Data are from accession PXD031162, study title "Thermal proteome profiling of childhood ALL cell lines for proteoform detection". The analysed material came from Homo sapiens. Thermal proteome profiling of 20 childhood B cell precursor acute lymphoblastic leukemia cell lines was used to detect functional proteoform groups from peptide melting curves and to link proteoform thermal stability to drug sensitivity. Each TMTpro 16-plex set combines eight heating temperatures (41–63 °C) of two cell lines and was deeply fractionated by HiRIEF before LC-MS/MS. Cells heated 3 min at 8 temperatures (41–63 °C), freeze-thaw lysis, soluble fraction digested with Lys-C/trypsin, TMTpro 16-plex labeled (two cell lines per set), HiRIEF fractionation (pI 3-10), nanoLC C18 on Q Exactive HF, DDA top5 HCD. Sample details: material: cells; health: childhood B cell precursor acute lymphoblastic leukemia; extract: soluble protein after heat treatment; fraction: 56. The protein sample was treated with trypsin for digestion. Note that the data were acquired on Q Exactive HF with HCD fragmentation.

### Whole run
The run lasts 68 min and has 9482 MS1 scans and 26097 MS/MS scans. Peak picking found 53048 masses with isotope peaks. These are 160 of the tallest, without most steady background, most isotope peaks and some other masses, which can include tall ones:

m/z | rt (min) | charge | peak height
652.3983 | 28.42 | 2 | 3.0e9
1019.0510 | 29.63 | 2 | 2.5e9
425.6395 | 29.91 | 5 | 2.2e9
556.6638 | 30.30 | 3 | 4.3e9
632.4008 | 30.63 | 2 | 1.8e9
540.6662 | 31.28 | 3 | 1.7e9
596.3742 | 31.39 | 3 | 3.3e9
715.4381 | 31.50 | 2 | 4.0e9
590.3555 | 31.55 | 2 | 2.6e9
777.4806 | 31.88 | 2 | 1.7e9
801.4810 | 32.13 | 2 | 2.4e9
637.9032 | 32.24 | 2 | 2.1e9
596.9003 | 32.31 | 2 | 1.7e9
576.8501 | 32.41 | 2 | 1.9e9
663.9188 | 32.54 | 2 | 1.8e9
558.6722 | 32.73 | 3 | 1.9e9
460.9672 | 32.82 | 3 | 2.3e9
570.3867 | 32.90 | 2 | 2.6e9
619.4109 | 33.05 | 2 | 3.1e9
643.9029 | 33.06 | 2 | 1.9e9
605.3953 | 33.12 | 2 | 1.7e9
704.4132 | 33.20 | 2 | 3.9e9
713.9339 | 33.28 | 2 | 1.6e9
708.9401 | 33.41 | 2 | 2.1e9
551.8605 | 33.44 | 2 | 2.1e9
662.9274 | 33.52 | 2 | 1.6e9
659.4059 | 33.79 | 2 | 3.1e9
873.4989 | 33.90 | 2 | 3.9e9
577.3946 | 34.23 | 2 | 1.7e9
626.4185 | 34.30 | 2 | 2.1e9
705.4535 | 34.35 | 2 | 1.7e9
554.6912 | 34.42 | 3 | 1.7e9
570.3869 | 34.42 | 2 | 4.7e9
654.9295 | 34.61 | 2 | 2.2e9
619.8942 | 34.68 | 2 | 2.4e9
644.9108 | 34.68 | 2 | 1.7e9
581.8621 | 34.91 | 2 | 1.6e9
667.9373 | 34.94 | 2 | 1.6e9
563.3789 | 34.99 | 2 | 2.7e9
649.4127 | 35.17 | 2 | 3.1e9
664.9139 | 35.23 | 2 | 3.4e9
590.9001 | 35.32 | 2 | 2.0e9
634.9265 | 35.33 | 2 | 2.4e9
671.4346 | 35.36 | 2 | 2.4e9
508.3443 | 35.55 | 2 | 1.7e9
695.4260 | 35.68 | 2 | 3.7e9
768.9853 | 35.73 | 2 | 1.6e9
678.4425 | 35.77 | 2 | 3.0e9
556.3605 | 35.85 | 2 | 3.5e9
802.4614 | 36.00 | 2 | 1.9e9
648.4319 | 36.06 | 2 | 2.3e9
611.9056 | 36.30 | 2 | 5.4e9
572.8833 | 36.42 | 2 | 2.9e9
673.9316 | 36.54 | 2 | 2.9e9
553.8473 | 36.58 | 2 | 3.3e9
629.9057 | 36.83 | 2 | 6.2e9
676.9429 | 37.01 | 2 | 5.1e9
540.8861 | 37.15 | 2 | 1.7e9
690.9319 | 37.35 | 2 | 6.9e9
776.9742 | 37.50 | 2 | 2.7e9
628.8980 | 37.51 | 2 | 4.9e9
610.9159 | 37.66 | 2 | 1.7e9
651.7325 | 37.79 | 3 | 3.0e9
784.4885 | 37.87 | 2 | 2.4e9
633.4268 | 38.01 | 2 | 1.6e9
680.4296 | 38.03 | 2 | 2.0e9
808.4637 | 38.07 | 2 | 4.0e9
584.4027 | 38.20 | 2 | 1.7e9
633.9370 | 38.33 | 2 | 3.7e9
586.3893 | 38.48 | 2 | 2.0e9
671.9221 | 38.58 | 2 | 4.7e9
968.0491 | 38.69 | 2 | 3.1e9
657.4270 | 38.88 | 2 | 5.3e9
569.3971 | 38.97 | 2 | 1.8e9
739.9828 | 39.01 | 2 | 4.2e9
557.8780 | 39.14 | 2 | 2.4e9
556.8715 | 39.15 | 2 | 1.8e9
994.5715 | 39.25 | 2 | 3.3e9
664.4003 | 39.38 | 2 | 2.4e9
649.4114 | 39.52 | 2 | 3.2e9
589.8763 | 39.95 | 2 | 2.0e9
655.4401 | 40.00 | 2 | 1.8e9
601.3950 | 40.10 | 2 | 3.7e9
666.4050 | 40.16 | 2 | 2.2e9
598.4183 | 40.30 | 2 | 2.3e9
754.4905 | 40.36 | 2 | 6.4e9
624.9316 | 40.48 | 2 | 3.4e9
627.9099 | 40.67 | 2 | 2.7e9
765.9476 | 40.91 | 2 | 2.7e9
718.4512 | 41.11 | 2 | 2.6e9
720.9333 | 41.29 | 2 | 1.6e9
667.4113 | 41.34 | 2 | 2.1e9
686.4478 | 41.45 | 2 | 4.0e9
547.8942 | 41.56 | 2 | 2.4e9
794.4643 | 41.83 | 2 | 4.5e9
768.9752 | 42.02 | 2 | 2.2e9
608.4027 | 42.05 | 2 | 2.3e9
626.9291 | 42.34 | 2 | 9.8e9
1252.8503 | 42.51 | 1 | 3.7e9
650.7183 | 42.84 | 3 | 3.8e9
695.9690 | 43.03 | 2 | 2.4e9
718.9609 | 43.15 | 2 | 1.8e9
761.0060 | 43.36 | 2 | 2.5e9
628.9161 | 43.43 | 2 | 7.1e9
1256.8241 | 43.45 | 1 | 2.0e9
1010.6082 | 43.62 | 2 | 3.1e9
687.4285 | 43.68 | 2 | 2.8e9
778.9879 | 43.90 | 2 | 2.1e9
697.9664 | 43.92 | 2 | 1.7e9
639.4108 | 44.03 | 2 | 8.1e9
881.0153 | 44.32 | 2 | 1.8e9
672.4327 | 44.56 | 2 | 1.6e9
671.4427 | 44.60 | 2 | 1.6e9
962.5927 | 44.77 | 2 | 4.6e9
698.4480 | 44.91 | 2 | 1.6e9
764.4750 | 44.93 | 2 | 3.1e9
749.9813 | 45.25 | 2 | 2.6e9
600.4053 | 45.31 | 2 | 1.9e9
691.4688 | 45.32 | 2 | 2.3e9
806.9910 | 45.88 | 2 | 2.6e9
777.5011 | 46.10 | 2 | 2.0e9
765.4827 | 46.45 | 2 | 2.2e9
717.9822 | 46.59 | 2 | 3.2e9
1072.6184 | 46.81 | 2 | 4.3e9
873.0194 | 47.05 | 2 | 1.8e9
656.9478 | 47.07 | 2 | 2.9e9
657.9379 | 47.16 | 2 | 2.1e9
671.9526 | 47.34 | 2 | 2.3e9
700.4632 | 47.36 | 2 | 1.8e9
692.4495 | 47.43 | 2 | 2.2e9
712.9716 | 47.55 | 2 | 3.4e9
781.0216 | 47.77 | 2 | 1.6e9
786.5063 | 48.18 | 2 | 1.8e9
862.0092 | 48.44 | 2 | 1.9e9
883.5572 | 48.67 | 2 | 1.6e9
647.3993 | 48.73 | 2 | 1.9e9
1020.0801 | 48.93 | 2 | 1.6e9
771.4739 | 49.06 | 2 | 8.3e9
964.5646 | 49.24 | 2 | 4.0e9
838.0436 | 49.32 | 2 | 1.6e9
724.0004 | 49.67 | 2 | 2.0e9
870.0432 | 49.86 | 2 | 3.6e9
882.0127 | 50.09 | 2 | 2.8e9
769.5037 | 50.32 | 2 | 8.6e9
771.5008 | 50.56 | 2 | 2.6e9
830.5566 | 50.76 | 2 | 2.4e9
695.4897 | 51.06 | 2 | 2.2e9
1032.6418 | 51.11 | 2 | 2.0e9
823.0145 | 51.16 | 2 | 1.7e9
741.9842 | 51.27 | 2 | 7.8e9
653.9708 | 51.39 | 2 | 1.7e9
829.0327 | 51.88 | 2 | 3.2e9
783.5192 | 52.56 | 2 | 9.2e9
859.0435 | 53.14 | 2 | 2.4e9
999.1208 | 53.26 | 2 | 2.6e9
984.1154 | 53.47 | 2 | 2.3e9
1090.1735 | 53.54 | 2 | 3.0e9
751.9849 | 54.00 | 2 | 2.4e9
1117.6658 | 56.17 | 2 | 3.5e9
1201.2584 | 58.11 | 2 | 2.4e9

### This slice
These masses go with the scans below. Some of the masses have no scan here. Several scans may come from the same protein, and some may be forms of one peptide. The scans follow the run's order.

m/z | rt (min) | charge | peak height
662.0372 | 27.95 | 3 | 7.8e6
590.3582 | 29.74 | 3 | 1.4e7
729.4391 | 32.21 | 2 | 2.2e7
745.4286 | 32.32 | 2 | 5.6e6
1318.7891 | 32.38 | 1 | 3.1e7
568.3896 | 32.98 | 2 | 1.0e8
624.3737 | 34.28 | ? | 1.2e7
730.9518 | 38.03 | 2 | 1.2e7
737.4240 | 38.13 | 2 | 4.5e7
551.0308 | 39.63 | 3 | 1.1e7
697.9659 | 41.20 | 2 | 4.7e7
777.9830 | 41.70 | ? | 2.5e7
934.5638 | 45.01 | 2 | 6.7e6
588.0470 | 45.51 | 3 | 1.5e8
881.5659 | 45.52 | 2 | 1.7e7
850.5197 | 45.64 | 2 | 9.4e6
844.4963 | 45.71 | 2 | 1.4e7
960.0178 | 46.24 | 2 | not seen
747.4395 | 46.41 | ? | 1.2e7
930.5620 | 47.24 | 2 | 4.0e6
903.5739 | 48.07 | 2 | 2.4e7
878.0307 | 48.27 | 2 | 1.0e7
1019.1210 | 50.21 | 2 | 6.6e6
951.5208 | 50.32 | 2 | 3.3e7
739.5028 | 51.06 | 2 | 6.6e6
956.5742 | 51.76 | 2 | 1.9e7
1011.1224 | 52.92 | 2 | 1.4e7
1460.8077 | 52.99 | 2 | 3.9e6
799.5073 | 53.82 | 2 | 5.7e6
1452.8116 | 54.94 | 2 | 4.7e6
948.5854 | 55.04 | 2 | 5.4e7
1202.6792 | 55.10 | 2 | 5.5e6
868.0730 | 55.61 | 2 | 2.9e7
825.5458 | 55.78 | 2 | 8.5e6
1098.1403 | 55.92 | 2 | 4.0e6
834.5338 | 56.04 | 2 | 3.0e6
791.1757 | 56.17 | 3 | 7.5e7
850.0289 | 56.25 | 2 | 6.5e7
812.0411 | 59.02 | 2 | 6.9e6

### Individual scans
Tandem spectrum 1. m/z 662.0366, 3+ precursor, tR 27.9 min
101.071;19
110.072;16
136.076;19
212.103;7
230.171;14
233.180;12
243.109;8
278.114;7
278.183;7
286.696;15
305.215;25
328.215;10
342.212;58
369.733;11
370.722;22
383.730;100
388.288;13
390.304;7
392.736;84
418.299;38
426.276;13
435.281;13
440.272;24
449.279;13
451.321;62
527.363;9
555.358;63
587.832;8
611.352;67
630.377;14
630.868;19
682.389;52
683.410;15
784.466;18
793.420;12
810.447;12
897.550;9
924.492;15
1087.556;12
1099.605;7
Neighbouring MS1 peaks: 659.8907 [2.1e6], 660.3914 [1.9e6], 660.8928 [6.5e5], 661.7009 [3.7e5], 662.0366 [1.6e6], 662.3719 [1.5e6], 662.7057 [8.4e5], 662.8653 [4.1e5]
Top hit: [+304.2071]-LHQTIYNQAC[+57.0215]K[+304.2071]
Confidence in the match: very strong
Protein: Integrator complex subunit 4 (INTS4, Q96HW7)
Annotated peaks: 383.730 b4-H2O++; 392.736 b4++; 611.352 y2; 555.358 b2; 451.321 y1; 342.212 b3++; 682.389 y3; 418.299 b1; 305.215 tag ion; 440.272 b5-H2O++; 136.076 imm Y; 101.071 imm Q; 784.466 b4; 110.072 imm H; 924.492 y5; 449.279 b5++; 793.420 y4-NH3; 1087.556 y6; 810.447 y4; 897.550 b5; 527.363 a2; 587.832 b7++; 243.109 internal NQ; 390.304 a1; 278.114 internal YN; 278.183 b2++

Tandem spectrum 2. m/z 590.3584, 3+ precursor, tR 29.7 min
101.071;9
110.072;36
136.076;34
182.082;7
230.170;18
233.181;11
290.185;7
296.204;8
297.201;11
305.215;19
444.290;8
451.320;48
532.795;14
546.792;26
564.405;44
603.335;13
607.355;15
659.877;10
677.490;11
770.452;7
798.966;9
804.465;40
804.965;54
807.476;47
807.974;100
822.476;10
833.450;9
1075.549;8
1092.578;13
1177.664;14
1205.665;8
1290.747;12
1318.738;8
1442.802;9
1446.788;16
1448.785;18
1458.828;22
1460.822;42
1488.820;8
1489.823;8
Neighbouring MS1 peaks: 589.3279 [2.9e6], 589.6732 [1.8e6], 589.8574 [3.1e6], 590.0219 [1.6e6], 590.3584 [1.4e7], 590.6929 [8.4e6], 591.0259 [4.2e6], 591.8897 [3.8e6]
Top hit: [+304.2071]-RYPEGGQILK[+304.2071]
Confidence in the match: strong
Protein: Sacsin (SACS, Q9NZJ4)
Annotated peaks: 451.320 y1; 564.405 y2; 136.076 imm Y; 546.792 b7++; 305.215 tag ion; 607.355 b2-NH3; 1177.664 a8; 603.335 b8++; 1092.578 b7; 1290.747 y9-H2O; 677.490 y3; 659.877 b9++; 101.071 imm Q; 833.450 b4-NH3; 1205.665 b8; 1318.738 b9; 1075.549 b7-NH3

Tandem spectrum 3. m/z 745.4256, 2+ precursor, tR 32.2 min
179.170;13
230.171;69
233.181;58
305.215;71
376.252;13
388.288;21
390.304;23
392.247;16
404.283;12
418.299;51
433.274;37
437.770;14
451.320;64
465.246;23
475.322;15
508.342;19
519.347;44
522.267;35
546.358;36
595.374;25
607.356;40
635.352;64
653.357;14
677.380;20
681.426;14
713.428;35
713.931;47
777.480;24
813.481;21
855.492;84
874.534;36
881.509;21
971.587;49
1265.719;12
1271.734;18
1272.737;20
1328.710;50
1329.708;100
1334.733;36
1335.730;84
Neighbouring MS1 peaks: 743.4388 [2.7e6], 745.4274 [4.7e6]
Top hit: [+304.2071]-C[+57.0215]GLPYSGK[+304.2071]
Confidence in the match: strong
Protein: Protein KTI12 homolog (KTI12, Q96EK9)
Annotated peaks: 855.492 y5; 305.215 tag ion; 451.320 y1; 635.352 b3; 607.356 a3; 522.267 b2; 595.374 y3; 465.246 b1; 508.342 y2

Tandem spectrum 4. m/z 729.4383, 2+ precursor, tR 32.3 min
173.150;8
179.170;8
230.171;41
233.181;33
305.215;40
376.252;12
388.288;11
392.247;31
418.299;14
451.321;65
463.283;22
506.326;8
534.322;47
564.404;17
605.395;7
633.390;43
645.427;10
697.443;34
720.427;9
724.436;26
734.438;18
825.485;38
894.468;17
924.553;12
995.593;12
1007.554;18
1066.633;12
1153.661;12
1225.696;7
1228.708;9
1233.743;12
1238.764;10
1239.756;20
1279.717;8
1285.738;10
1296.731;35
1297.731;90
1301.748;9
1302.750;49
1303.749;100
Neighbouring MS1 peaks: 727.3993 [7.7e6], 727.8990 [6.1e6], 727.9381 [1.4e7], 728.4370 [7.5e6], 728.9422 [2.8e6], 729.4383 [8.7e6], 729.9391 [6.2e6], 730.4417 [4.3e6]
Top hit: [+304.2071]-SAAVTC[+57.0215]LK[+304.2071]
Confidence in the match: very strong
Protein: Serine-protein kinase ATM (ATM, Q13315)
Annotated peaks: 451.321 y1; 534.322 b3; 633.390 b4; 305.215 tag ion; 825.485 y4; 392.247 b1; 724.436 y3; 463.283 b2; 1007.554 b7; 734.438 b5; 894.468 b6; 564.404 y2; 924.553 y5; 1066.633 y7; 995.593 y6; 720.427 prec-H2O++; 506.326 a3; 605.395 a4

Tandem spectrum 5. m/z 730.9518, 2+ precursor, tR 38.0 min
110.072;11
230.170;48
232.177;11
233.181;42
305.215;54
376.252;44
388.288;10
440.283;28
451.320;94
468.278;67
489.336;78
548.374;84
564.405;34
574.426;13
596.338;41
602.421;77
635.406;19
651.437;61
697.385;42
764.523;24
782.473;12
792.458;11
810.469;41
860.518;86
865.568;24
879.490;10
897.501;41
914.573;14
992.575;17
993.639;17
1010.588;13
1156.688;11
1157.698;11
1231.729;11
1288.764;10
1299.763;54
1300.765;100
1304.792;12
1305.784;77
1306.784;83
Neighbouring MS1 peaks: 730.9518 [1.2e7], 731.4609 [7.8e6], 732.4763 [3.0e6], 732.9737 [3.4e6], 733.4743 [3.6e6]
Top hit: [+304.2071]-YQTLSLK[+304.2071]
Confidence in the match: very strong
Protein: Structural maintenance of chromosomes protein 3 (SMC3, Q9UQE7)
Annotated peaks: 451.320 y1; 468.278 b1; 651.437 y3; 305.215 tag ion; 697.385 b3; 596.338 b2; 897.501 b5; 810.469 b4; 564.405 y2; 440.283 a1; 764.523 y4; 865.568 y5; 992.575 b6-H2O; 1010.588 b6; 782.473 a4; 792.458 b4-H2O; 879.490 b5-H2O

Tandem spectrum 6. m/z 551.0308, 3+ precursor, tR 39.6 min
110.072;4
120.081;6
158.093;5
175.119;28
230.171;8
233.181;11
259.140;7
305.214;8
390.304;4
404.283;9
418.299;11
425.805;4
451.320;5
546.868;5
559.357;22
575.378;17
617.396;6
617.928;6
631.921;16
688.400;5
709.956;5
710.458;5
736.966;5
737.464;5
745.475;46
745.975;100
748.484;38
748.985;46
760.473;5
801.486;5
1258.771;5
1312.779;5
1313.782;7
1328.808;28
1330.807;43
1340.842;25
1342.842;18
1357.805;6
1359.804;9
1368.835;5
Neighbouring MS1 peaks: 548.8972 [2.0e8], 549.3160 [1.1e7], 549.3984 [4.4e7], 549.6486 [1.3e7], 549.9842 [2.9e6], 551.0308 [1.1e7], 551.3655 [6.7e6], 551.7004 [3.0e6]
Top hit: [+304.2071]-IK[+304.2071]LEGIITR
Confidence in the match: very strong
Protein: Structural maintenance of chromosomes protein 3 (SMC3, Q9UQE7)
Annotated peaks: 175.119 y1; 559.357 y5; 575.378 b5++; 631.921 b6++; 418.299 b1; 305.214 tag ion; 259.140 y2-NH3; 617.396 y8++; 801.486 y7; 688.400 y6; 158.093 y1-NH3; 546.868 b4++; 425.805 b2++; 390.304 a1

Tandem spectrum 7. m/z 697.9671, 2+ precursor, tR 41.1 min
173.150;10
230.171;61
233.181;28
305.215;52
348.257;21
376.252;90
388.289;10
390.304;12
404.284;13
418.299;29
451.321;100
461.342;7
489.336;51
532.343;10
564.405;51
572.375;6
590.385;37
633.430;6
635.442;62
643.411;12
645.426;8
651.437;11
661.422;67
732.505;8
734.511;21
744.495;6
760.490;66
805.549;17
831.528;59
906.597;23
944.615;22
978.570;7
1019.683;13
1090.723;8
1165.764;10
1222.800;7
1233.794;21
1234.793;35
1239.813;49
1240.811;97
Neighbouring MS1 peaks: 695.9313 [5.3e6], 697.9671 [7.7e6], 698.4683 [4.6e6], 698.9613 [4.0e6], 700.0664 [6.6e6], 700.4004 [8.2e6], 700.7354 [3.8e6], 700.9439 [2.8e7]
Top hit: [+304.2071]-AITAVALK[+304.2071]
Confidence in the match: weak
Other contenders: [+304.2071]-ALTAVALK[+304.2071] (weak)
I/L variants: identical fragment masses.
Protein: Pentatricopeptide repeat-containing protein 1, mitochondrial (PTCD1, O75127) (or a close relative)
Annotated peaks for the leading candidate: 451.321 y1; 376.252 b1; 661.422 b4; 760.490 b5; 635.442 y3; 831.528 b6; 305.215 tag ion; 564.405 y2; 489.336 b2; 590.385 b3; 906.597 y6; 944.615 b7; 734.511 y4; 348.257 a1; 805.549 y5; 1019.683 y7; 643.411 b4-H2O; 461.342 a2; 633.430 a4; 572.375 b3-H2O

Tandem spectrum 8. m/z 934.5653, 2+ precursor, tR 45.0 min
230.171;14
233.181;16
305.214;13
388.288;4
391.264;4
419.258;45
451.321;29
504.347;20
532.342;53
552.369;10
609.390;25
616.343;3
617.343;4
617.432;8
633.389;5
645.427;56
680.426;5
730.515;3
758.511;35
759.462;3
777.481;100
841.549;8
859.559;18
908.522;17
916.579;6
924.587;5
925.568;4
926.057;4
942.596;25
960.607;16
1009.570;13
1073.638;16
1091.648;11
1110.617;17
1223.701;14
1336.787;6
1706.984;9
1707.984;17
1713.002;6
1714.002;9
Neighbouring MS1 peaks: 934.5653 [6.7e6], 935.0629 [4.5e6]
Top hit: [+304.2071]-NIILTTMPAGTK[+304.2071]
Confidence in the match: very strong
Protein: Nuclear factor related to kappa-B-binding protein (NFRKB, Q6P4R8)
Annotated peaks: 777.481 y5; 645.427 b3; 532.342 b2; 419.258 b1; 758.511 b4; 451.321 y1; 609.390 y3; 942.596 b6-H2O; 504.347 a2; 859.559 b5; 908.522 y6; 1110.617 y8; 960.607 b6; 1073.638 b7-H2O; 1223.701 y9; 1009.570 y7; 305.214 tag ion; 1091.648 b7; 552.369 y2; 841.549 b5-H2O; 617.432 a3; 1336.787 y10; 680.426 y4; 391.264 a1; 926.057 prec-NH3++; 730.515 a4

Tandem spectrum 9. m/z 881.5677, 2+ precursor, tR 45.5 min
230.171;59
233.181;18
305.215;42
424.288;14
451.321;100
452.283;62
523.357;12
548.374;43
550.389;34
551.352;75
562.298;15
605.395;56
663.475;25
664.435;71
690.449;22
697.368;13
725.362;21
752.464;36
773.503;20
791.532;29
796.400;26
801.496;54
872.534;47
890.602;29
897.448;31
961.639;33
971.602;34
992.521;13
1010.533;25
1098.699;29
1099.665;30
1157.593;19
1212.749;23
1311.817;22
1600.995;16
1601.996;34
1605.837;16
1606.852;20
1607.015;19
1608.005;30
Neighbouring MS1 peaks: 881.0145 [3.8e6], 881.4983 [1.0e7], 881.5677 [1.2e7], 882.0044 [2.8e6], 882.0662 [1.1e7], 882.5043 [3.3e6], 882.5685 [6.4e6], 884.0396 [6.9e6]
Top hit: [+304.2071]-FVLHAVQLVK[+304.2071]
Confidence in the match: very strong
Protein: Tripeptidyl-peptidase 2 (TPP2, P29144)
Annotated peaks: 451.321 y1; 551.352 b2; 664.435 b3; 452.283 b1; 801.496 b4; 872.534 b5; 305.215 tag ion; 971.602 b6; 550.389 y2; 961.639 y6; 1099.665 b7; 791.532 y4; 890.602 y5; 1098.699 y7; 663.475 y3; 1212.749 b8; 1311.817 b9; 773.503 a4; 424.288 a1; 523.357 a2

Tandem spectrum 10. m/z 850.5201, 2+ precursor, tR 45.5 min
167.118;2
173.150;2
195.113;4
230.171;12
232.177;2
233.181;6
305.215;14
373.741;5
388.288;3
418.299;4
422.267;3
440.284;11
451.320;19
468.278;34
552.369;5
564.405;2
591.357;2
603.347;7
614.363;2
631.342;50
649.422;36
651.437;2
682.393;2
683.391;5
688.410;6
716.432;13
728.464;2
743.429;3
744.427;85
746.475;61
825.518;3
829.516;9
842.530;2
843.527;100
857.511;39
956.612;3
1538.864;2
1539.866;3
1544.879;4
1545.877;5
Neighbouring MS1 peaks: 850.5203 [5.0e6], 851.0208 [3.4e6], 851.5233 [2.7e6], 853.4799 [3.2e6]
Top hit: [+304.2071]-YYLIPPPTK[+304.2071]
Confidence in the match: very strong
Protein: Tripeptidyl-peptidase 2 (TPP2, P29144)
Annotated peaks: 843.527 y5; 744.427 b3; 746.475 y4; 631.342 b2; 857.511 b4; 649.422 y3; 468.278 b1; 451.320 y1; 305.215 tag ion; 716.432 a3; 440.284 a1; 829.516 a4; 603.347 a2; 373.741 y4++; 552.369 y2; 195.113 internal PP; 422.267 y5++; 956.612 y6; 825.518 y5-H2O; 167.118 internal PP-CO; 728.464 y4-H2O

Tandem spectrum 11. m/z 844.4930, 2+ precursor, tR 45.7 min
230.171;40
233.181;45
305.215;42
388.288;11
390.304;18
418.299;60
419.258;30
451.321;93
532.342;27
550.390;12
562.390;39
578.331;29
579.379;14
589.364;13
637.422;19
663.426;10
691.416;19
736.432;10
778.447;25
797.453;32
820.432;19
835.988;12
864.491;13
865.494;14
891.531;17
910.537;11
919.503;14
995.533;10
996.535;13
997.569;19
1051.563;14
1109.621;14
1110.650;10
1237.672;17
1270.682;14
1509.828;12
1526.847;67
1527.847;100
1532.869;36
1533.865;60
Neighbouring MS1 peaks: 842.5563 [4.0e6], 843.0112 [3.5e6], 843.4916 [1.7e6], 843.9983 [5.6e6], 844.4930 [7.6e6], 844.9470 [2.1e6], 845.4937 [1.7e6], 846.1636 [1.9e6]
Top hit: [+304.2071]-LC[+57.0215]LSIC[+57.0215]SVK[+304.2071]
Confidence in the match: very strong
Protein: Phosphatidylinositol 4,5-bisphosphate 3-kinase catalytic subunit alpha isoform (PIK3CA, P42336)
Annotated peaks: 451.321 y1; 418.299 b1; 305.215 tag ion; 797.453 y4; 578.331 b2; 778.447 b4; 637.422 y3; 691.416 b3; 997.569 y6; 390.304 a1; 891.531 b5; 1237.672 b8; 1270.682 y8; 1051.563 b6; 550.390 y2; 910.537 y5; 663.426 a3; 1110.650 y7

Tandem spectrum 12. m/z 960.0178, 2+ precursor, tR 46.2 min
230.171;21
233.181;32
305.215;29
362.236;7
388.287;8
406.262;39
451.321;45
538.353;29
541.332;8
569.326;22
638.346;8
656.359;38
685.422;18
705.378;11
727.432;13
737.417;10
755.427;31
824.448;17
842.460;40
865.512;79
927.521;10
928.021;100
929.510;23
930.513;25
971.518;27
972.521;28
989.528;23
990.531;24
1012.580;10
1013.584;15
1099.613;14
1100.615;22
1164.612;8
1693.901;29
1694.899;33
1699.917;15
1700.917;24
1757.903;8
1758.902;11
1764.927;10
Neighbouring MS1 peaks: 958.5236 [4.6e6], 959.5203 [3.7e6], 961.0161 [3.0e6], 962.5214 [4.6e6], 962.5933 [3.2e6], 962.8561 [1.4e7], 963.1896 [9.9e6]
Top hit: [+304.2071]-TYSVSFPM[+15.9949]FSK[+304.2071] selected as M+1
Confidence in the match: very strong
Protein: Glutathione peroxidase 7 (GPX7, Q96SL4)
Annotated peaks: 928.021 prec-CH4SO++ isotope; 865.512 y5-CH4SO; 451.321 y1; 842.460 b5; 406.262 b1; 656.359 b3; 755.427 b4; 305.215 tag ion; 538.353 y2; 972.521 b6-H2O isotope; 971.518 b6-H2O; 930.513 y5 isotope; 990.531 b6 isotope; 929.510 y5; 989.528 b6; 1100.615 y7-CH4SO isotope; 569.326 b2; 685.422 y3; 824.448 b5-H2O; 1013.584 y6-CH4SO isotope; 1099.613 y7-CH4SO; 727.432 a4; 1012.580 y6-CH4SO; 737.417 b4-H2O; 927.521 prec-CH4SO++; 638.346 b3-H2O; 541.332 a2

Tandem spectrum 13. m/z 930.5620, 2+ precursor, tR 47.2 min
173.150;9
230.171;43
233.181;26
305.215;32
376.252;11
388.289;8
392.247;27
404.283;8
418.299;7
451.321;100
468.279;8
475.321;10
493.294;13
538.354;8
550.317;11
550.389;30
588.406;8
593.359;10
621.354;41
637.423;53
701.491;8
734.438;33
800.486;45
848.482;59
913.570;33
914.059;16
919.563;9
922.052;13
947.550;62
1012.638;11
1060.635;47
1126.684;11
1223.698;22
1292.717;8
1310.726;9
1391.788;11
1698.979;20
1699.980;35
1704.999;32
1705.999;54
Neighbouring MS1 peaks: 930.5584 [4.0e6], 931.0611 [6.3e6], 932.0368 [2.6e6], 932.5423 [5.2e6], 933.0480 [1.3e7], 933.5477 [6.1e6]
Top hit: [+304.2071]-STGALNVLYSVK[+304.2071]
Confidence in the match: very strong
Protein: Sacsin (SACS, Q9NZJ4)
Annotated peaks: 451.321 y1; 947.550 b7; 848.482 b6; 637.423 y3; 1060.635 b8; 800.486 y4; 621.354 b4; 734.438 b5; 913.570 y5; 305.215 tag ion; 550.389 y2; 392.247 b1; 1223.698 b9; 922.052 prec-NH3++; 493.294 b2; 550.317 b3; 1126.684 y7; 1391.788 b11-H2O; 1012.638 y6; 593.359 a4; 1310.726 b10; 1292.717 b10-H2O

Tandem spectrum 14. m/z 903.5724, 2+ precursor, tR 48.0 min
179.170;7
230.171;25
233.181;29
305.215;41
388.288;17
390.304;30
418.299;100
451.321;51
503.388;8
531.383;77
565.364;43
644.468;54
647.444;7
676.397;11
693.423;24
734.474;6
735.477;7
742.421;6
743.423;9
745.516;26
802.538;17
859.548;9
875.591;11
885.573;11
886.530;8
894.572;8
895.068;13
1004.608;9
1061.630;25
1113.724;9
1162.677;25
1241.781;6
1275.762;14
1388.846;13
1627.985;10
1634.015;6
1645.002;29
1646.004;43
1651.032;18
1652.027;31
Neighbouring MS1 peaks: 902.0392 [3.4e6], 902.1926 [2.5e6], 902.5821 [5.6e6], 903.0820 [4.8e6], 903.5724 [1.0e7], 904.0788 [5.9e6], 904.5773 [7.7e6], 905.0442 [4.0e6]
Top hit: [+304.2071]-ILLTGTPLQNK[+304.2071]
Confidence in the match: weak
Other contenders: [+304.2071]-LLLTGTPLQNK[+304.2071] (weak)
I/L variants: identical fragment masses.
Protein: SWI/SNF-related matrix-associated actin-dependent regulator of chromatin subfamily A member 2 (SMARCA2, P51531) (or a close relative)
Annotated peaks for the leading candidate: 418.299 b1; 531.383 b2; 644.468 b3; 451.321 y1; 565.364 y2; 305.215 tag ion; 390.304 a1; 745.516 b4; 1061.630 y7; 1162.677 y8; 693.423 y3; 802.538 b5; 1275.762 y9; 1388.846 y10; 895.068 prec-NH3++; 885.573 b6-H2O; 676.397 y3-NH3; 1004.608 y6; 1113.724 b8; 503.388 a2; 894.572 prec-H2O++; 886.530 y5-NH3; 1241.781 b9

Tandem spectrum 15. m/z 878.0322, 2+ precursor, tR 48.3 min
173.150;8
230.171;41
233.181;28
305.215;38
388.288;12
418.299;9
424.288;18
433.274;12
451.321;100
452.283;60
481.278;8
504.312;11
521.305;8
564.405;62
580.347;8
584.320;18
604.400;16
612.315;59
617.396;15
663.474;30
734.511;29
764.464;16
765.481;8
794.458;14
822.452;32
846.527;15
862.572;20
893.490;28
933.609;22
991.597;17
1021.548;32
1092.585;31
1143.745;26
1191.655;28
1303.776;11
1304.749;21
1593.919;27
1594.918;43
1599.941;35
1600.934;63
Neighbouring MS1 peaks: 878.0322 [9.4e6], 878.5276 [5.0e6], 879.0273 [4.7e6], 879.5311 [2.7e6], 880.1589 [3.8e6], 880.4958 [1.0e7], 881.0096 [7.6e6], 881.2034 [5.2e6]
Top hit: [+304.2071]-FC[+57.0215]PLAQAVIK[+304.2071]
Confidence in the match: very strong
Protein: Sacsin (SACS, Q9NZJ4)
Annotated peaks: 451.321 y1; 564.405 y2; 452.283 b1; 612.315 b2; 305.215 tag ion; 1021.548 b6; 822.452 b4; 1092.585 b7; 663.474 y3; 734.511 y4; 893.490 b5; 1191.655 b8; 1143.745 y8; 933.609 y6; 1304.749 b9; 862.572 y5; 584.320 a2; 424.288 a1; 794.458 a4; 1303.776 y9; 580.347 internal PLAQAV; 481.278 internal PLAQA

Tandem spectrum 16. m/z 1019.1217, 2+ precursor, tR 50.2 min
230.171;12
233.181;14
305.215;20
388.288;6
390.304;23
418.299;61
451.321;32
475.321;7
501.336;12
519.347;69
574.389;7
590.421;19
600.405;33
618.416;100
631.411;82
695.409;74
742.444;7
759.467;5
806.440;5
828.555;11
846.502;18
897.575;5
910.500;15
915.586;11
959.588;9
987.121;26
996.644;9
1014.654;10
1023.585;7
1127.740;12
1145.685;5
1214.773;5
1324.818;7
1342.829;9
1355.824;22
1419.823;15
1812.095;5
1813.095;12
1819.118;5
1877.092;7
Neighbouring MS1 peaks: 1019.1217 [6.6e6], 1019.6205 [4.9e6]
Top hit: [+304.2071]-ITVPLSVISQPM[+15.9949]K[+304.2071]
Confidence in the match: very strong
Protein: Nuclear factor related to kappa-B-binding protein (NFRKB, Q6P4R8)
Annotated peaks: 618.416 b3; 631.411 y3-CH4SO; 695.409 y3; 519.347 b2; 418.299 b1; 600.405 b3-H2O; 451.321 y1; 987.121 prec-CH4SO++; 390.304 a1; 1355.824 y10-CH4SO; 305.215 tag ion; 590.421 a3; 846.502 y5-CH4SO; 1419.823 y10; 910.500 y5; 1127.740 b8; 501.336 b2-H2O; 828.555 b5; 915.586 b6; 1014.654 b7; 1342.829 b10; 996.644 b7-H2O; 959.588 y6-CH4SO; 1023.585 y6; 1324.818 b10-H2O; 806.440 y4-NH3; 1214.773 b9; 1145.685 y8-CH4SO; 759.467 y4-CH4SO; 897.575 b6-H2O

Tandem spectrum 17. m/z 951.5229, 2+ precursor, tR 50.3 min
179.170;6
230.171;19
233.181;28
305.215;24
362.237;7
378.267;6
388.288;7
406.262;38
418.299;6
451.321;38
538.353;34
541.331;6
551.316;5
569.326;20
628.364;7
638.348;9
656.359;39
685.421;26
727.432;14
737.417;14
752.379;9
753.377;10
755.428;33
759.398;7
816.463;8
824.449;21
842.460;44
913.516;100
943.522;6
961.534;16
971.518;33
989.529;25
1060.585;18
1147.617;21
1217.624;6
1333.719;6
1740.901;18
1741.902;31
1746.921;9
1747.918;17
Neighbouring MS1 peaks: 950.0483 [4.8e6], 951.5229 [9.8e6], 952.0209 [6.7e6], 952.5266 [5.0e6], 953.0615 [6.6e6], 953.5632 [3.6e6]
Top hit: [+304.2071]-TYSVSFPMFSK[+304.2071]
Confidence in the match: very strong
Protein: Glutathione peroxidase 7 (GPX7, Q96SL4)
Annotated peaks: 913.516 y5; 842.460 b5; 656.359 b3; 406.262 b1; 451.321 y1; 538.353 y2; 971.518 b6-H2O; 755.428 b4; 685.421 y3; 989.529 b6; 305.215 tag ion; 1147.617 y7; 824.449 b5-H2O; 569.326 b2; 1060.585 y6; 961.534 a6; 727.432 a4; 737.417 b4-H2O; 638.348 b3-H2O; 816.463 y4; 628.364 a3; 541.331 a2; 1217.624 b8; 378.267 a1; 1333.719 y9; 551.316 b2-H2O

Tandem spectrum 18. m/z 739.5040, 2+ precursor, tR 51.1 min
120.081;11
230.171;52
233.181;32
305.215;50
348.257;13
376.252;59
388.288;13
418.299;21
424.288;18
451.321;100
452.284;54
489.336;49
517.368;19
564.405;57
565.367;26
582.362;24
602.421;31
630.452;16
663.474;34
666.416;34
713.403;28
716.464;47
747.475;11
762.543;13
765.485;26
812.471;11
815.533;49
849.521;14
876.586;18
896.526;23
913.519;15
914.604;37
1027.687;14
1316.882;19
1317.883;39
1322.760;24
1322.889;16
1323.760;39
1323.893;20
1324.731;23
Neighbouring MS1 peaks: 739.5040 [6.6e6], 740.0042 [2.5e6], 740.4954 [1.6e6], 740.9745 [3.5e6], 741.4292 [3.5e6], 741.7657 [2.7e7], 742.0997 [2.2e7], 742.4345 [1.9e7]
Top hit: [+304.2071]-ALLNVVLK[+304.2071]
Confidence in the match: very strong
Protein: Mediator of RNA polymerase II transcription subunit 23 (MED23, Q9ULK4)
Annotated peaks: 451.321 y1; 376.252 b1; 564.405 y2; 305.215 tag ion; 815.533 b5; 489.336 b2; 716.464 b4; 914.604 b6; 663.474 y3; 602.421 b3; 876.586 y5; 1027.687 b7; 762.543 y4; 348.257 a1

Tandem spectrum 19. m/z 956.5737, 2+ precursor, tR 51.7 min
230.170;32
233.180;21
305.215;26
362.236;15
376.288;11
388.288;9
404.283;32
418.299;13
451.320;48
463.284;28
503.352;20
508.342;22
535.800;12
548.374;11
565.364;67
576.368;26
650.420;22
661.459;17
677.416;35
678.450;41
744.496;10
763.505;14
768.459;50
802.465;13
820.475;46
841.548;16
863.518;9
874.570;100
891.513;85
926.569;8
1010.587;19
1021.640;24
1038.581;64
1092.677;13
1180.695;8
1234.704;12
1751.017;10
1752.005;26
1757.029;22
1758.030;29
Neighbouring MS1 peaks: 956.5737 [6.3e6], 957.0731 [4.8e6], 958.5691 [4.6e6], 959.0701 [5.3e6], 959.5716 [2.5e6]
Top hit: [+304.2071]-GTLTE[+14.0157]AFPVLGGK[+304.2071]
Confidence in the match: strong
Protein: Tripeptidyl-peptidase 2 (TPP2, P29144)
Annotated peaks: 874.570 y6; 891.513 b6; 565.364 y3; 1038.581 b7; 451.320 y1; 820.475 b5; 678.450 y4; 677.416 b4; 463.284 b2; 305.215 tag ion; 576.368 b3; 1021.640 y7; 508.342 y2; 1010.587 a7; 362.236 b1; 802.465 b5-H2O; 1092.677 y8; 1234.704 b9; 548.374 a3; 863.518 a6

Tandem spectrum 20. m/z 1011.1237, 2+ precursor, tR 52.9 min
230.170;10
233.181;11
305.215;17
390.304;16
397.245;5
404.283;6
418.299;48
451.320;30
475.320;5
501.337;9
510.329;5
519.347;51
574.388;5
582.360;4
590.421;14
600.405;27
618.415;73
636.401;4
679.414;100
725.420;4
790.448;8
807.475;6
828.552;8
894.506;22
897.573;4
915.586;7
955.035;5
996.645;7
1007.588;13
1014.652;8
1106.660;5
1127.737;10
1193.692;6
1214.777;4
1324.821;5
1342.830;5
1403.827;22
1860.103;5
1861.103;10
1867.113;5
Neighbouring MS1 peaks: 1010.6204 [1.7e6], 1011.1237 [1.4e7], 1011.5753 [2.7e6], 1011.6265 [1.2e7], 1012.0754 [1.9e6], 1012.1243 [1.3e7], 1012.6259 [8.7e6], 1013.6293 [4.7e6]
Compared with scan 16, this peptide measures about 16.00 Da lighter. The peaks in common include that scan's b3, b5, b6, b7, b8, b9, b10 and y1. Moved by the same mass: that scan's y3 to 679.414, y5 to 894.506, y6 to 1007.588, y10 to 1403.827.
Top hit: [+304.2071]-ITVPLSVISQPMK[+304.2071]
Confidence in the match: very strong
Protein: Nuclear factor related to kappa-B-binding protein (NFRKB, Q6P4R8)
Annotated peaks: 679.414 y3; 618.415 b3; 519.347 b2; 418.299 b1; 451.320 y1; 600.405 b3-H2O; 894.506 y5; 1403.827 y10; 305.215 tag ion; 390.304 a1; 590.421 a3; 1007.588 y6; 1127.737 b8; 501.337 b2-H2O; 1014.652 b7; 790.448 y4-NH3; 828.552 b5; 915.586 b6; 996.645 b7-H2O; 807.475 y4; 1193.692 y8; 397.245 internal VPLS; 510.329 internal PLSVI; 1324.821 b10-H2O; 1342.830 b10; 1106.660 y7; 1214.777 b9; 582.360 y2; 897.573 b6-H2O

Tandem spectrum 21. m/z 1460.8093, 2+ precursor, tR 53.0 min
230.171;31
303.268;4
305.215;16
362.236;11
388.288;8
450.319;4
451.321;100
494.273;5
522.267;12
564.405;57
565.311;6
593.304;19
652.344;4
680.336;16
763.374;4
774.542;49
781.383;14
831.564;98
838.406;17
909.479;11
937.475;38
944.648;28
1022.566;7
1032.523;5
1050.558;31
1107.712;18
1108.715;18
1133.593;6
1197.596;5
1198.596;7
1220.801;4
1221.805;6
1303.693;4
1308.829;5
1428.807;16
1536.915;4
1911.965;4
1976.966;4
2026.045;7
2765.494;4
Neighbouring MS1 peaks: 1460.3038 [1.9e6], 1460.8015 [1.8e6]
Top hit: [+304.2071]-GC[+57.0215]ASTGVIM[+15.9949]SVNNSLYLGPILK[+304.2071] selected as M+2
Confidence in the match: very strong
Protein: Short-chain specific acyl-CoA dehydrogenase, mitochondrial (ACADS, P16219)
Annotated peaks: 451.321 y1; 831.564 y5; 564.405 y2; 774.542 y4; 937.475 b7; 1050.558 b8; 944.648 y6; 593.304 b3; 1108.715 y7 isotope; 1107.712 y7; 838.406 b6; 680.336 b4; 305.215 tag ion; 781.383 b5; 522.267 b2; 909.479 a7; 362.236 b1; 1022.566 a8; 1198.596 b9 isotope; 1133.593 b9-CH4SO; 565.311 a3; 1221.805 y8 isotope; 1197.596 b9; 494.273 a2; 763.374 b5-H2O; 1220.801 y8; 652.344 a4

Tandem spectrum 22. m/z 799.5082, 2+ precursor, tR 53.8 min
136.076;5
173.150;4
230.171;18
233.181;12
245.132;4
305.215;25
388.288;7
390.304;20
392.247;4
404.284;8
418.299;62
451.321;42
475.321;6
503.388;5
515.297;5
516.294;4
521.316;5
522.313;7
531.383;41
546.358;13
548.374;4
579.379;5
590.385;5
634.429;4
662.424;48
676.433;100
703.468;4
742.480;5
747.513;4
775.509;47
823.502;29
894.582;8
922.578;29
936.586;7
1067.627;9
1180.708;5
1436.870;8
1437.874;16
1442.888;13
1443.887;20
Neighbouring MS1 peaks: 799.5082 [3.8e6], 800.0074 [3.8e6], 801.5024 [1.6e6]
Top hit: [+304.2071]-LIMLFPQK[+304.2071]
Confidence in the match: very strong
Protein: Sacsin (SACS, Q9NZJ4)
Annotated peaks: 676.433 y3; 418.299 b1; 662.424 b3; 775.509 b4; 451.321 y1; 531.383 b2; 922.578 b5; 823.502 y4; 305.215 tag ion; 390.304 a1; 1067.627 y6; 894.582 a5; 936.586 y5; 579.379 y2; 1180.708 y7; 503.388 a2; 634.429 a3; 747.513 a4; 245.132 internal IM

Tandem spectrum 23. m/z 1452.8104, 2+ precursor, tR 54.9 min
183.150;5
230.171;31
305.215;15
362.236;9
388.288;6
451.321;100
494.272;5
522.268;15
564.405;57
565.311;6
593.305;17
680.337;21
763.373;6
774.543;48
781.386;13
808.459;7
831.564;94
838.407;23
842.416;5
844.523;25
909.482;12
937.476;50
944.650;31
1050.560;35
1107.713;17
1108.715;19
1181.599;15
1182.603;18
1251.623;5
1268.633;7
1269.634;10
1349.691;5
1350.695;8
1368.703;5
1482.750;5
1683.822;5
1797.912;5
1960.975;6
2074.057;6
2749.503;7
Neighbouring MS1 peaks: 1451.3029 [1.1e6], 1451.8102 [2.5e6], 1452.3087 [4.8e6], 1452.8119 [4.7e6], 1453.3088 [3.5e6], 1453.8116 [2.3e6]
Top hit: [+304.2071]-GC[+57.0215]ASTGVIMSVNNSLYLGPILK[+304.2071] selected as M+2
Confidence in the match: moderate
Other contenders: [+304.2071]-GC[+57.0215]ASTGVIMSVN[+0.9840]NSLYLGPILK[+304.2071] selected as M+1 (very weak)
Deamidation and a 13C precursor both add about 1 Da.
Protein: Short-chain specific acyl-CoA dehydrogenase, mitochondrial (ACADS, P16219)
Annotated peaks for the leading candidate: 451.321 y1; 831.564 y5; 564.405 y2; 937.476 b7; 774.543 y4; 1050.560 b8; 944.650 y6; 838.407 b6; 680.337 b4; 1108.715 y7 isotope; 1182.603 b9 isotope; 1107.713 y7; 593.305 b3; 522.268 b2; 305.215 tag ion; 1181.599 b9; 781.386 b5; 909.482 a7; 1269.634 b10 isotope; 362.236 b1; 1350.695 b11-H2O isotope; 1268.633 b10; 565.311 a3; 763.373 b5-H2O; 1349.691 b11-H2O; 494.272 a2

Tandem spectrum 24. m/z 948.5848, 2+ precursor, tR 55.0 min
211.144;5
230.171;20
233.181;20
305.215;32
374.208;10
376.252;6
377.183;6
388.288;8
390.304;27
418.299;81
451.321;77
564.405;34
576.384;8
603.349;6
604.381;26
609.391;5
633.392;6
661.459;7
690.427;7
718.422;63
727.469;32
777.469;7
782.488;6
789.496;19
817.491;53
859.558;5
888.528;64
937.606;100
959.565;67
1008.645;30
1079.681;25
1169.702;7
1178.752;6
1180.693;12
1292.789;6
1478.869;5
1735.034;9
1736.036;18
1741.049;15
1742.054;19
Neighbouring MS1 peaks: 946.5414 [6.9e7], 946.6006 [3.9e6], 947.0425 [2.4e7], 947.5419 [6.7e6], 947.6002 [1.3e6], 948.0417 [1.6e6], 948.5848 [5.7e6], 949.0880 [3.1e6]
Top hit: [+304.2071]-LWNVAAPLYLK[+304.2071]
Confidence in the match: very strong
Protein: Integrator complex subunit 4 (INTS4, Q96HW7)
Annotated peaks: 937.606 y5; 418.299 b1; 451.321 y1; 959.565 b6; 888.528 b5; 718.422 b3; 817.491 b4; 564.405 y2; 305.215 tag ion; 727.469 y3; 1008.645 y6; 390.304 a1; 604.381 b2; 1079.681 y7; 789.496 a4; 374.208 internal PLY; 576.384 a2; 690.427 a3; 1169.702 b8; 1178.752 y8; 1292.789 y9; 211.144 internal PL; 1478.869 y10

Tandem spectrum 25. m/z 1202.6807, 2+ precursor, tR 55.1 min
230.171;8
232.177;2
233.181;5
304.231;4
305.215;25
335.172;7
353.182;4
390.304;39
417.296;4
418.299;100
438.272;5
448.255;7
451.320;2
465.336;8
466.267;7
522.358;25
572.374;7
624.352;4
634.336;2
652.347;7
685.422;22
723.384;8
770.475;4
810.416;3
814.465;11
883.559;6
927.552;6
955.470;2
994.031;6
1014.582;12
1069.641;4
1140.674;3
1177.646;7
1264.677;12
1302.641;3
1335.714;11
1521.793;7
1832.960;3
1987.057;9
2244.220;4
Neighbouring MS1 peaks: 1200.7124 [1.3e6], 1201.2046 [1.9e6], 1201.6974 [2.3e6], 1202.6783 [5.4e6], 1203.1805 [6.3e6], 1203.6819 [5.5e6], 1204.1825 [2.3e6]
Top hit: unassigned

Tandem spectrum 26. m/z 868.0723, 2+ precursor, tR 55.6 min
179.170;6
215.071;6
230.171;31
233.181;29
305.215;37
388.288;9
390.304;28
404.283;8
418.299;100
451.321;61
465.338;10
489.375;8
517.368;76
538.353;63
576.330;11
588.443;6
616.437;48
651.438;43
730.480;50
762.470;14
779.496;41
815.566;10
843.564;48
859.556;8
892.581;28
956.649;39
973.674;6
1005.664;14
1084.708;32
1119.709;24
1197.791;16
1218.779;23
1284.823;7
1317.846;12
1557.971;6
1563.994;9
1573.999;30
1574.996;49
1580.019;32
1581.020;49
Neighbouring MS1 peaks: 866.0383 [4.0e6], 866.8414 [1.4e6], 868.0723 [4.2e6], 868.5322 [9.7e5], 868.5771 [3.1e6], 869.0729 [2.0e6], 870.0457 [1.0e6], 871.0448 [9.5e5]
Top hit: [+304.2071]-LVVNLLQLSK[+304.2071]
Confidence in the match: very strong
Protein: Serine-protein kinase ATM (ATM, Q13315)
Annotated peaks: 418.299 b1; 517.368 b2; 538.353 y2; 451.321 y1; 730.480 b4; 843.564 b5; 616.437 b3; 651.438 y3; 779.496 y4; 956.649 b6; 305.215 tag ion; 1084.708 b7; 892.581 y5; 390.304 a1; 1119.709 y7; 1218.779 y8; 1197.791 b8; 762.470 y4-NH3; 1005.664 y6; 1317.846 y9; 815.566 a5; 859.556 prec-NH3++; 489.375 a2; 1284.823 b9; 588.443 a3

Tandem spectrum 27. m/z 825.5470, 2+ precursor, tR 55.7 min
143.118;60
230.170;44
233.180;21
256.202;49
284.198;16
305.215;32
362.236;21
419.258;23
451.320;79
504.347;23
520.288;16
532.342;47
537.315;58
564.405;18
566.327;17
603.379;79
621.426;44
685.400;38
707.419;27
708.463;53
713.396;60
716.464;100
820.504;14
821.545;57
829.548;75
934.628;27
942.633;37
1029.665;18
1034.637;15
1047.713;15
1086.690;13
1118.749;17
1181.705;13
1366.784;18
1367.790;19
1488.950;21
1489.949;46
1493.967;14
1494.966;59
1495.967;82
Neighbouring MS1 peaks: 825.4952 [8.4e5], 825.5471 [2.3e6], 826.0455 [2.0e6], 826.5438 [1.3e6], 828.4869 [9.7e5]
Top hit: [+304.2071]-GGIALILSGLK[+304.2071]
Confidence in the match: very strong
Protein: Tripeptidyl-peptidase 2 (TPP2, P29144)
Annotated peaks: 716.464 b5; 603.379 b4; 451.320 y1; 829.548 b6; 821.545 y5; 708.463 y4; 532.342 b3; 621.426 y3; 942.633 b7; 305.215 tag ion; 934.628 y6; 504.347 a3; 419.258 b2; 362.236 b1; 1029.665 b8; 564.405 y2; 1118.749 y8; 1047.713 y7; 1086.690 b9

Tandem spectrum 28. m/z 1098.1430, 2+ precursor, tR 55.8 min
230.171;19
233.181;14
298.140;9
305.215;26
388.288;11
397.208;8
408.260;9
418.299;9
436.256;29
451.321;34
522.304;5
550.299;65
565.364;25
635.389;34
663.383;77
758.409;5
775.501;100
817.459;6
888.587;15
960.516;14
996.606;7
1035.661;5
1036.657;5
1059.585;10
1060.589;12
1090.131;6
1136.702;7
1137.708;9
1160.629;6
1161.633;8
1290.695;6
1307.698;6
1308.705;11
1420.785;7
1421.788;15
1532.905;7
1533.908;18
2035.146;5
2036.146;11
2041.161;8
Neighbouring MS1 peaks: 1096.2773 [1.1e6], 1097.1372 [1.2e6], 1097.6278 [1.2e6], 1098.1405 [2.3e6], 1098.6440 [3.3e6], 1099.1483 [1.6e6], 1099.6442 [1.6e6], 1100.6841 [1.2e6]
Top hit: [+304.2071]-MNLPGE[+14.0157]VTFLPLNK[+304.2071]
Confidence in the match: strong
Protein: Structural maintenance of chromosomes protein 3 (SMC3, Q9UQE7)
Annotated peaks: 775.501 y4; 663.383 b3; 550.299 b2; 451.321 y1; 635.389 a3; 436.256 b1; 305.215 tag ion; 565.364 y2; 888.587 y5; 960.516 b6; 1060.589 b7 isotope; 1059.585 b7; 408.260 a1; 1137.708 y7 isotope; 298.140 internal PGE[+14.0157]; 397.208 internal PGE[+14.0157]V; 1136.702 y7; 1420.785 b10; 1532.905 y11; 1307.698 b9; 817.459 b5; 1160.629 b8; 522.304 a2; 1036.657 y6 isotope; 1035.661 y6

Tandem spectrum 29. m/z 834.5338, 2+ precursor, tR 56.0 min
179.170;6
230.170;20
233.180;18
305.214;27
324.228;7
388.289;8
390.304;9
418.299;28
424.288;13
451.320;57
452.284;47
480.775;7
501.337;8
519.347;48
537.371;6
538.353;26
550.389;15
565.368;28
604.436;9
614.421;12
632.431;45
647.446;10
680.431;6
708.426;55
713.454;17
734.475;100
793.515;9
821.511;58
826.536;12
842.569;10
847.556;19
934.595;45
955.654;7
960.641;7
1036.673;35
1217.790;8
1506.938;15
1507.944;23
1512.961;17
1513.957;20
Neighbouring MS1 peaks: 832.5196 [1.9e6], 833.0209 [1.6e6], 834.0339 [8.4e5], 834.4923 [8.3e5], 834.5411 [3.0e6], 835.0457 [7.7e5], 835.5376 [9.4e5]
Top hit: [+304.2071]-FLE[+14.0157]LLPVSK[+304.2071]
Confidence in the match: strong
Protein: Mediator of RNA polymerase II transcription subunit 23 (MED23, Q9ULK4)
Annotated peaks: 734.475 y4; 821.511 b4; 451.320 y1; 708.426 b3; 452.284 b1; 934.595 b5; 565.368 b2; 305.214 tag ion; 538.353 y2; 847.556 y5; 793.515 a4; 960.641 y6; 324.228 internal LLP; 537.371 a2; 680.431 a3

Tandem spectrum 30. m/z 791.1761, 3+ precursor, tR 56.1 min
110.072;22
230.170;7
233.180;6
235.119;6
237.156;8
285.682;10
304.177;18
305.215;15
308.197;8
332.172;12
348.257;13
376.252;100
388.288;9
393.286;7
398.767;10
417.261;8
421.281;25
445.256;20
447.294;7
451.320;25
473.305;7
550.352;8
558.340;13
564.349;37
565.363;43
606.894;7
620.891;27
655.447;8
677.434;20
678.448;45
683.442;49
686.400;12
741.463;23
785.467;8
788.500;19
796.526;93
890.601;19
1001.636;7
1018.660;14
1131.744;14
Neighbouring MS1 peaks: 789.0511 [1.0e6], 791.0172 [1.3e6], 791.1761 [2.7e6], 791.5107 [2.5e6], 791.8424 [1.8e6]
Top hit: [+304.2071]-APPILPPHLLQVILNK[+304.2071]
Confidence in the match: very strong
Protein: 5'-AMP-activated protein kinase subunit beta-1 (PRKAB1, Q9Y478)
Annotated peaks: 376.252 b1; 796.526 b5; 683.442 b4; 678.448 y3; 565.363 y2; 564.349 b8++; 620.891 b9++; 421.281 internal PPIL; 451.320 y1; 741.463 b11++; 110.072 imm H; 445.256 internal LPPH; 677.434 b10++; 788.500 y11++; 890.601 y5; 305.215 tag ion; 1018.660 y6; 1131.744 y7; 558.340 internal PPHLL; 348.257 a1; 332.172 internal PPH; 686.400 internal PPHLLQ; 655.447 a4; 308.197 internal PPI; 473.305 b2; 1001.636 y6-NH3; 235.119 internal PH

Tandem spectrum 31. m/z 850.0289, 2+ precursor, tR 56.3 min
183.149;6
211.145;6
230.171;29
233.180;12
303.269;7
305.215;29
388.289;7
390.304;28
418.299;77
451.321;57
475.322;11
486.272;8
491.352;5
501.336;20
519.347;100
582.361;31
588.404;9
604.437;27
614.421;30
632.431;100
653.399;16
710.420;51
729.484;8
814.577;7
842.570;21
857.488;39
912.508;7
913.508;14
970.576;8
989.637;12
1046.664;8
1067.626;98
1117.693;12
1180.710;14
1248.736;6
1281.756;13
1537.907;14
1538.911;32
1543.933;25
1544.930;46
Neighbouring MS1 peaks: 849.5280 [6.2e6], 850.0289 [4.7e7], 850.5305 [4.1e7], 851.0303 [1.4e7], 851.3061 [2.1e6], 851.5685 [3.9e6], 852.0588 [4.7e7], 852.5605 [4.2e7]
Top hit: [+304.2071]-LTLPLFGAMK[+304.2071]
Confidence in the match: very strong
Protein: Kanadaptin (SLC4A1AP, Q9BWU0)
Annotated peaks: 632.431 b3; 519.347 b2; 1067.626 y7; 418.299 b1; 451.321 y1; 710.420 y4; 857.488 y5; 582.361 y2; 614.421 b3-H2O; 305.215 tag ion; 390.304 a1; 604.437 a3; 842.570 b5; 501.336 b2-H2O; 653.399 y3; 1180.710 y8; 1281.756 y9; 989.637 b6; 1117.693 b8; 729.484 b4; 970.576 y6; 1046.664 b7; 486.272 internal PLFGA; 814.577 a5; 183.149 internal LP-CO; 1248.736 b9; 211.145 internal LP; 491.352 a2

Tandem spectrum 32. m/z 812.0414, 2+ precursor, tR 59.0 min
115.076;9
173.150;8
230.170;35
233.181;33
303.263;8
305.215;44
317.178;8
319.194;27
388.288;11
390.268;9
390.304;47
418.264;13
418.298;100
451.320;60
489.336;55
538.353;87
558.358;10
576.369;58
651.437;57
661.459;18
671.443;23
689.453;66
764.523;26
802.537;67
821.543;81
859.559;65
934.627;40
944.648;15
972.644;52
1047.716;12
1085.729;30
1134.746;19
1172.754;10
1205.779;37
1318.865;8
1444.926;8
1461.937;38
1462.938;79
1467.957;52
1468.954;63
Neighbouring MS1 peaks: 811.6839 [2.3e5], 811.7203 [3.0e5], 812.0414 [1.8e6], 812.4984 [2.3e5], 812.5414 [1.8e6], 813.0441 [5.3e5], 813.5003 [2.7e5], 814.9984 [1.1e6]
Top hit: [+304.2071]-IASLLGLLSK[+304.2071]
Confidence in the match: very strong
Protein: Integrator complex subunit 4 (INTS4, Q96HW7)
Annotated peaks: 418.298 b1; 538.353 y2; 821.543 y5; 802.537 b5; 689.453 b4; 859.559 b6; 451.320 y1; 576.369 b3; 651.437 y3; 489.336 b2; 972.644 b7; 390.304 a1; 305.215 tag ion; 934.627 y6; 1205.779 y9; 1085.729 b8; 764.523 y4; 671.443 b4-H2O; 1134.746 y8; 661.459 a4; 944.648 a7; 1047.716 y7; 1172.754 b9; 558.358 b3-H2O

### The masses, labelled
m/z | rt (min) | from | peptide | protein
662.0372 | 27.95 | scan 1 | [+304.2071]-LHQTIYNQAC[+57.0215]K[+304.2071] | INTS4
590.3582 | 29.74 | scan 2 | [+304.2071]-RYPEGGQILK[+304.2071] | SACS
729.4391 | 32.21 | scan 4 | [+304.2071]-SAAVTC[+57.0215]LK[+304.2071] | ATM
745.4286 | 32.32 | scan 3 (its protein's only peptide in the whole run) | [+304.2071]-C[+57.0215]GLPYSGK[+304.2071] | KTI12 (rests on one peptide)
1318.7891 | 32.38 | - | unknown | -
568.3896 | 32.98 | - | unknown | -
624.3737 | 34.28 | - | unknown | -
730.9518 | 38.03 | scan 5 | [+304.2071]-YQTLSLK[+304.2071] | SMC3
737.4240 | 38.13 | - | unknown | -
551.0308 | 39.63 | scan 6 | [+304.2071]-IK[+304.2071]LEGIITR | SMC3
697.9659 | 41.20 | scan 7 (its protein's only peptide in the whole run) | [+304.2071]-AITAVALK[+304.2071] (I or L uncertain) | PTCD1 (or a close relative) (rests on one peptide)
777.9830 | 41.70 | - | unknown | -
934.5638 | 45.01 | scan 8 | [+304.2071]-NIILTTMPAGTK[+304.2071] | NFRKB
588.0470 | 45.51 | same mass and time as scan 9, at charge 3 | [+304.2071]-FVLHAVQLVK[+304.2071] | TPP2
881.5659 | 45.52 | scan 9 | [+304.2071]-FVLHAVQLVK[+304.2071] | TPP2
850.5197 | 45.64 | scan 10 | [+304.2071]-YYLIPPPTK[+304.2071] | TPP2
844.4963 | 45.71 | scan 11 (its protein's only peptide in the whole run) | [+304.2071]-LC[+57.0215]LSIC[+57.0215]SVK[+304.2071] | PIK3CA (rests on one peptide)
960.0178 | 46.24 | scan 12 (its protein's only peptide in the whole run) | [+304.2071]-TYSVSFPM[+15.9949]FSK[+304.2071] selected as M+1 | GPX7 (rests on one peptide)
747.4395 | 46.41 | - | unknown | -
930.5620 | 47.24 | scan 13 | [+304.2071]-STGALNVLYSVK[+304.2071] | SACS
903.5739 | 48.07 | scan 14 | [+304.2071]-ILLTGTPLQNK[+304.2071] (I or L uncertain) | SMARCA2 (or a close relative)
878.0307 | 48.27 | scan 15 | [+304.2071]-FC[+57.0215]PLAQAVIK[+304.2071] | SACS
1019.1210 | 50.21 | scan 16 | [+304.2071]-ITVPLSVISQPM[+15.9949]K[+304.2071] | NFRKB
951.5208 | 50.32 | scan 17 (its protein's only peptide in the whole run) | [+304.2071]-TYSVSFPMFSK[+304.2071] | GPX7 (rests on one peptide)
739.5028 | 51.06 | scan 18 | [+304.2071]-ALLNVVLK[+304.2071] | MED23
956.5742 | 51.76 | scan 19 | [+304.2071]-GTLTE[+14.0157]AFPVLGGK[+304.2071] | TPP2
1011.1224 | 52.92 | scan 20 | [+304.2071]-ITVPLSVISQPMK[+304.2071] | NFRKB
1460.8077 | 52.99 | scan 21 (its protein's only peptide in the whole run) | [+304.2071]-GC[+57.0215]ASTGVIM[+15.9949]SVNNSLYLGPILK[+304.2071] selected as M+2 | ACADS (rests on one peptide)
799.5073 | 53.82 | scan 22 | [+304.2071]-LIMLFPQK[+304.2071] | SACS
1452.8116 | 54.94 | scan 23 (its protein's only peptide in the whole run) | [+304.2071]-GC[+57.0215]ASTGVIMSVNNSLYLGPILK[+304.2071] selected as M+2 (uncertain) | ACADS (rests on one peptide)
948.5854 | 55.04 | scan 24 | [+304.2071]-LWNVAAPLYLK[+304.2071] | INTS4
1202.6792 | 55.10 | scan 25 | unknown | -
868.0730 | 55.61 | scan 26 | [+304.2071]-LVVNLLQLSK[+304.2071] | ATM
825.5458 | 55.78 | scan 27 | [+304.2071]-GGIALILSGLK[+304.2071] | TPP2
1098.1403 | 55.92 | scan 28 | [+304.2071]-MNLPGE[+14.0157]VTFLPLNK[+304.2071] | SMC3
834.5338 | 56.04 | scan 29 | [+304.2071]-FLE[+14.0157]LLPVSK[+304.2071] | MED23
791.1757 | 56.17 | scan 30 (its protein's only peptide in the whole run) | [+304.2071]-APPILPPHLLQVILNK[+304.2071] | PRKAB1 (rests on one peptide)
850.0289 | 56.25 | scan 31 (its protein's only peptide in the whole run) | [+304.2071]-LTLPLFGAMK[+304.2071] | SLC4A1AP (rests on one peptide)
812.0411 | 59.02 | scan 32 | [+304.2071]-IASLLGLLSK[+304.2071] | INTS4

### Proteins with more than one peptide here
- Scans 1, 24 and 32: 3 peptides of Integrator complex subunit 4 (INTS4, Q96HW7). These scans cover residues 92-101, 229-239 and 678-688 of its 963 residues.
- Scans 2, 13, 15 and 22: 4 peptides of Sacsin (SACS, Q9NZJ4). These scans cover residues 106-115, 1284-1293, 2755-2766 and 3961-3968 of its 4579 residues.
- Scans 4 and 26: 2 peptides of Serine-protein kinase ATM (ATM, Q13315). These scans cover residues 1647-1656 and 1731-1738 of its 3056 residues.
- Scans 5, 6 and 28: 3 peptides of Structural maintenance of chromosomes protein 3 (SMC3, Q9UQE7). These scans cover residues 579-592, 819-827 and 957-963 of its 1217 residues.
- Scans 8, 16 and 20: 2 peptides of Nuclear factor related to kappa-B-binding protein (NFRKB, Q6P4R8). These scans cover residues 1184-1196 and 1220-1231 of its 1299 residues.
- Scans 9, 10, 19 and 27: 4 peptides of Tripeptidyl-peptidase 2 (TPP2, P29144). These scans cover residues 457-467, 688-697, 716-728 and 991-999 of its 1249 residues.
- Scans 18 and 29: 2 peptides of Mediator of RNA polymerase II transcription subunit 23 (MED23, Q9ULK4). These scans cover residues 974-982 and 1125-1132 of its 1368 residues.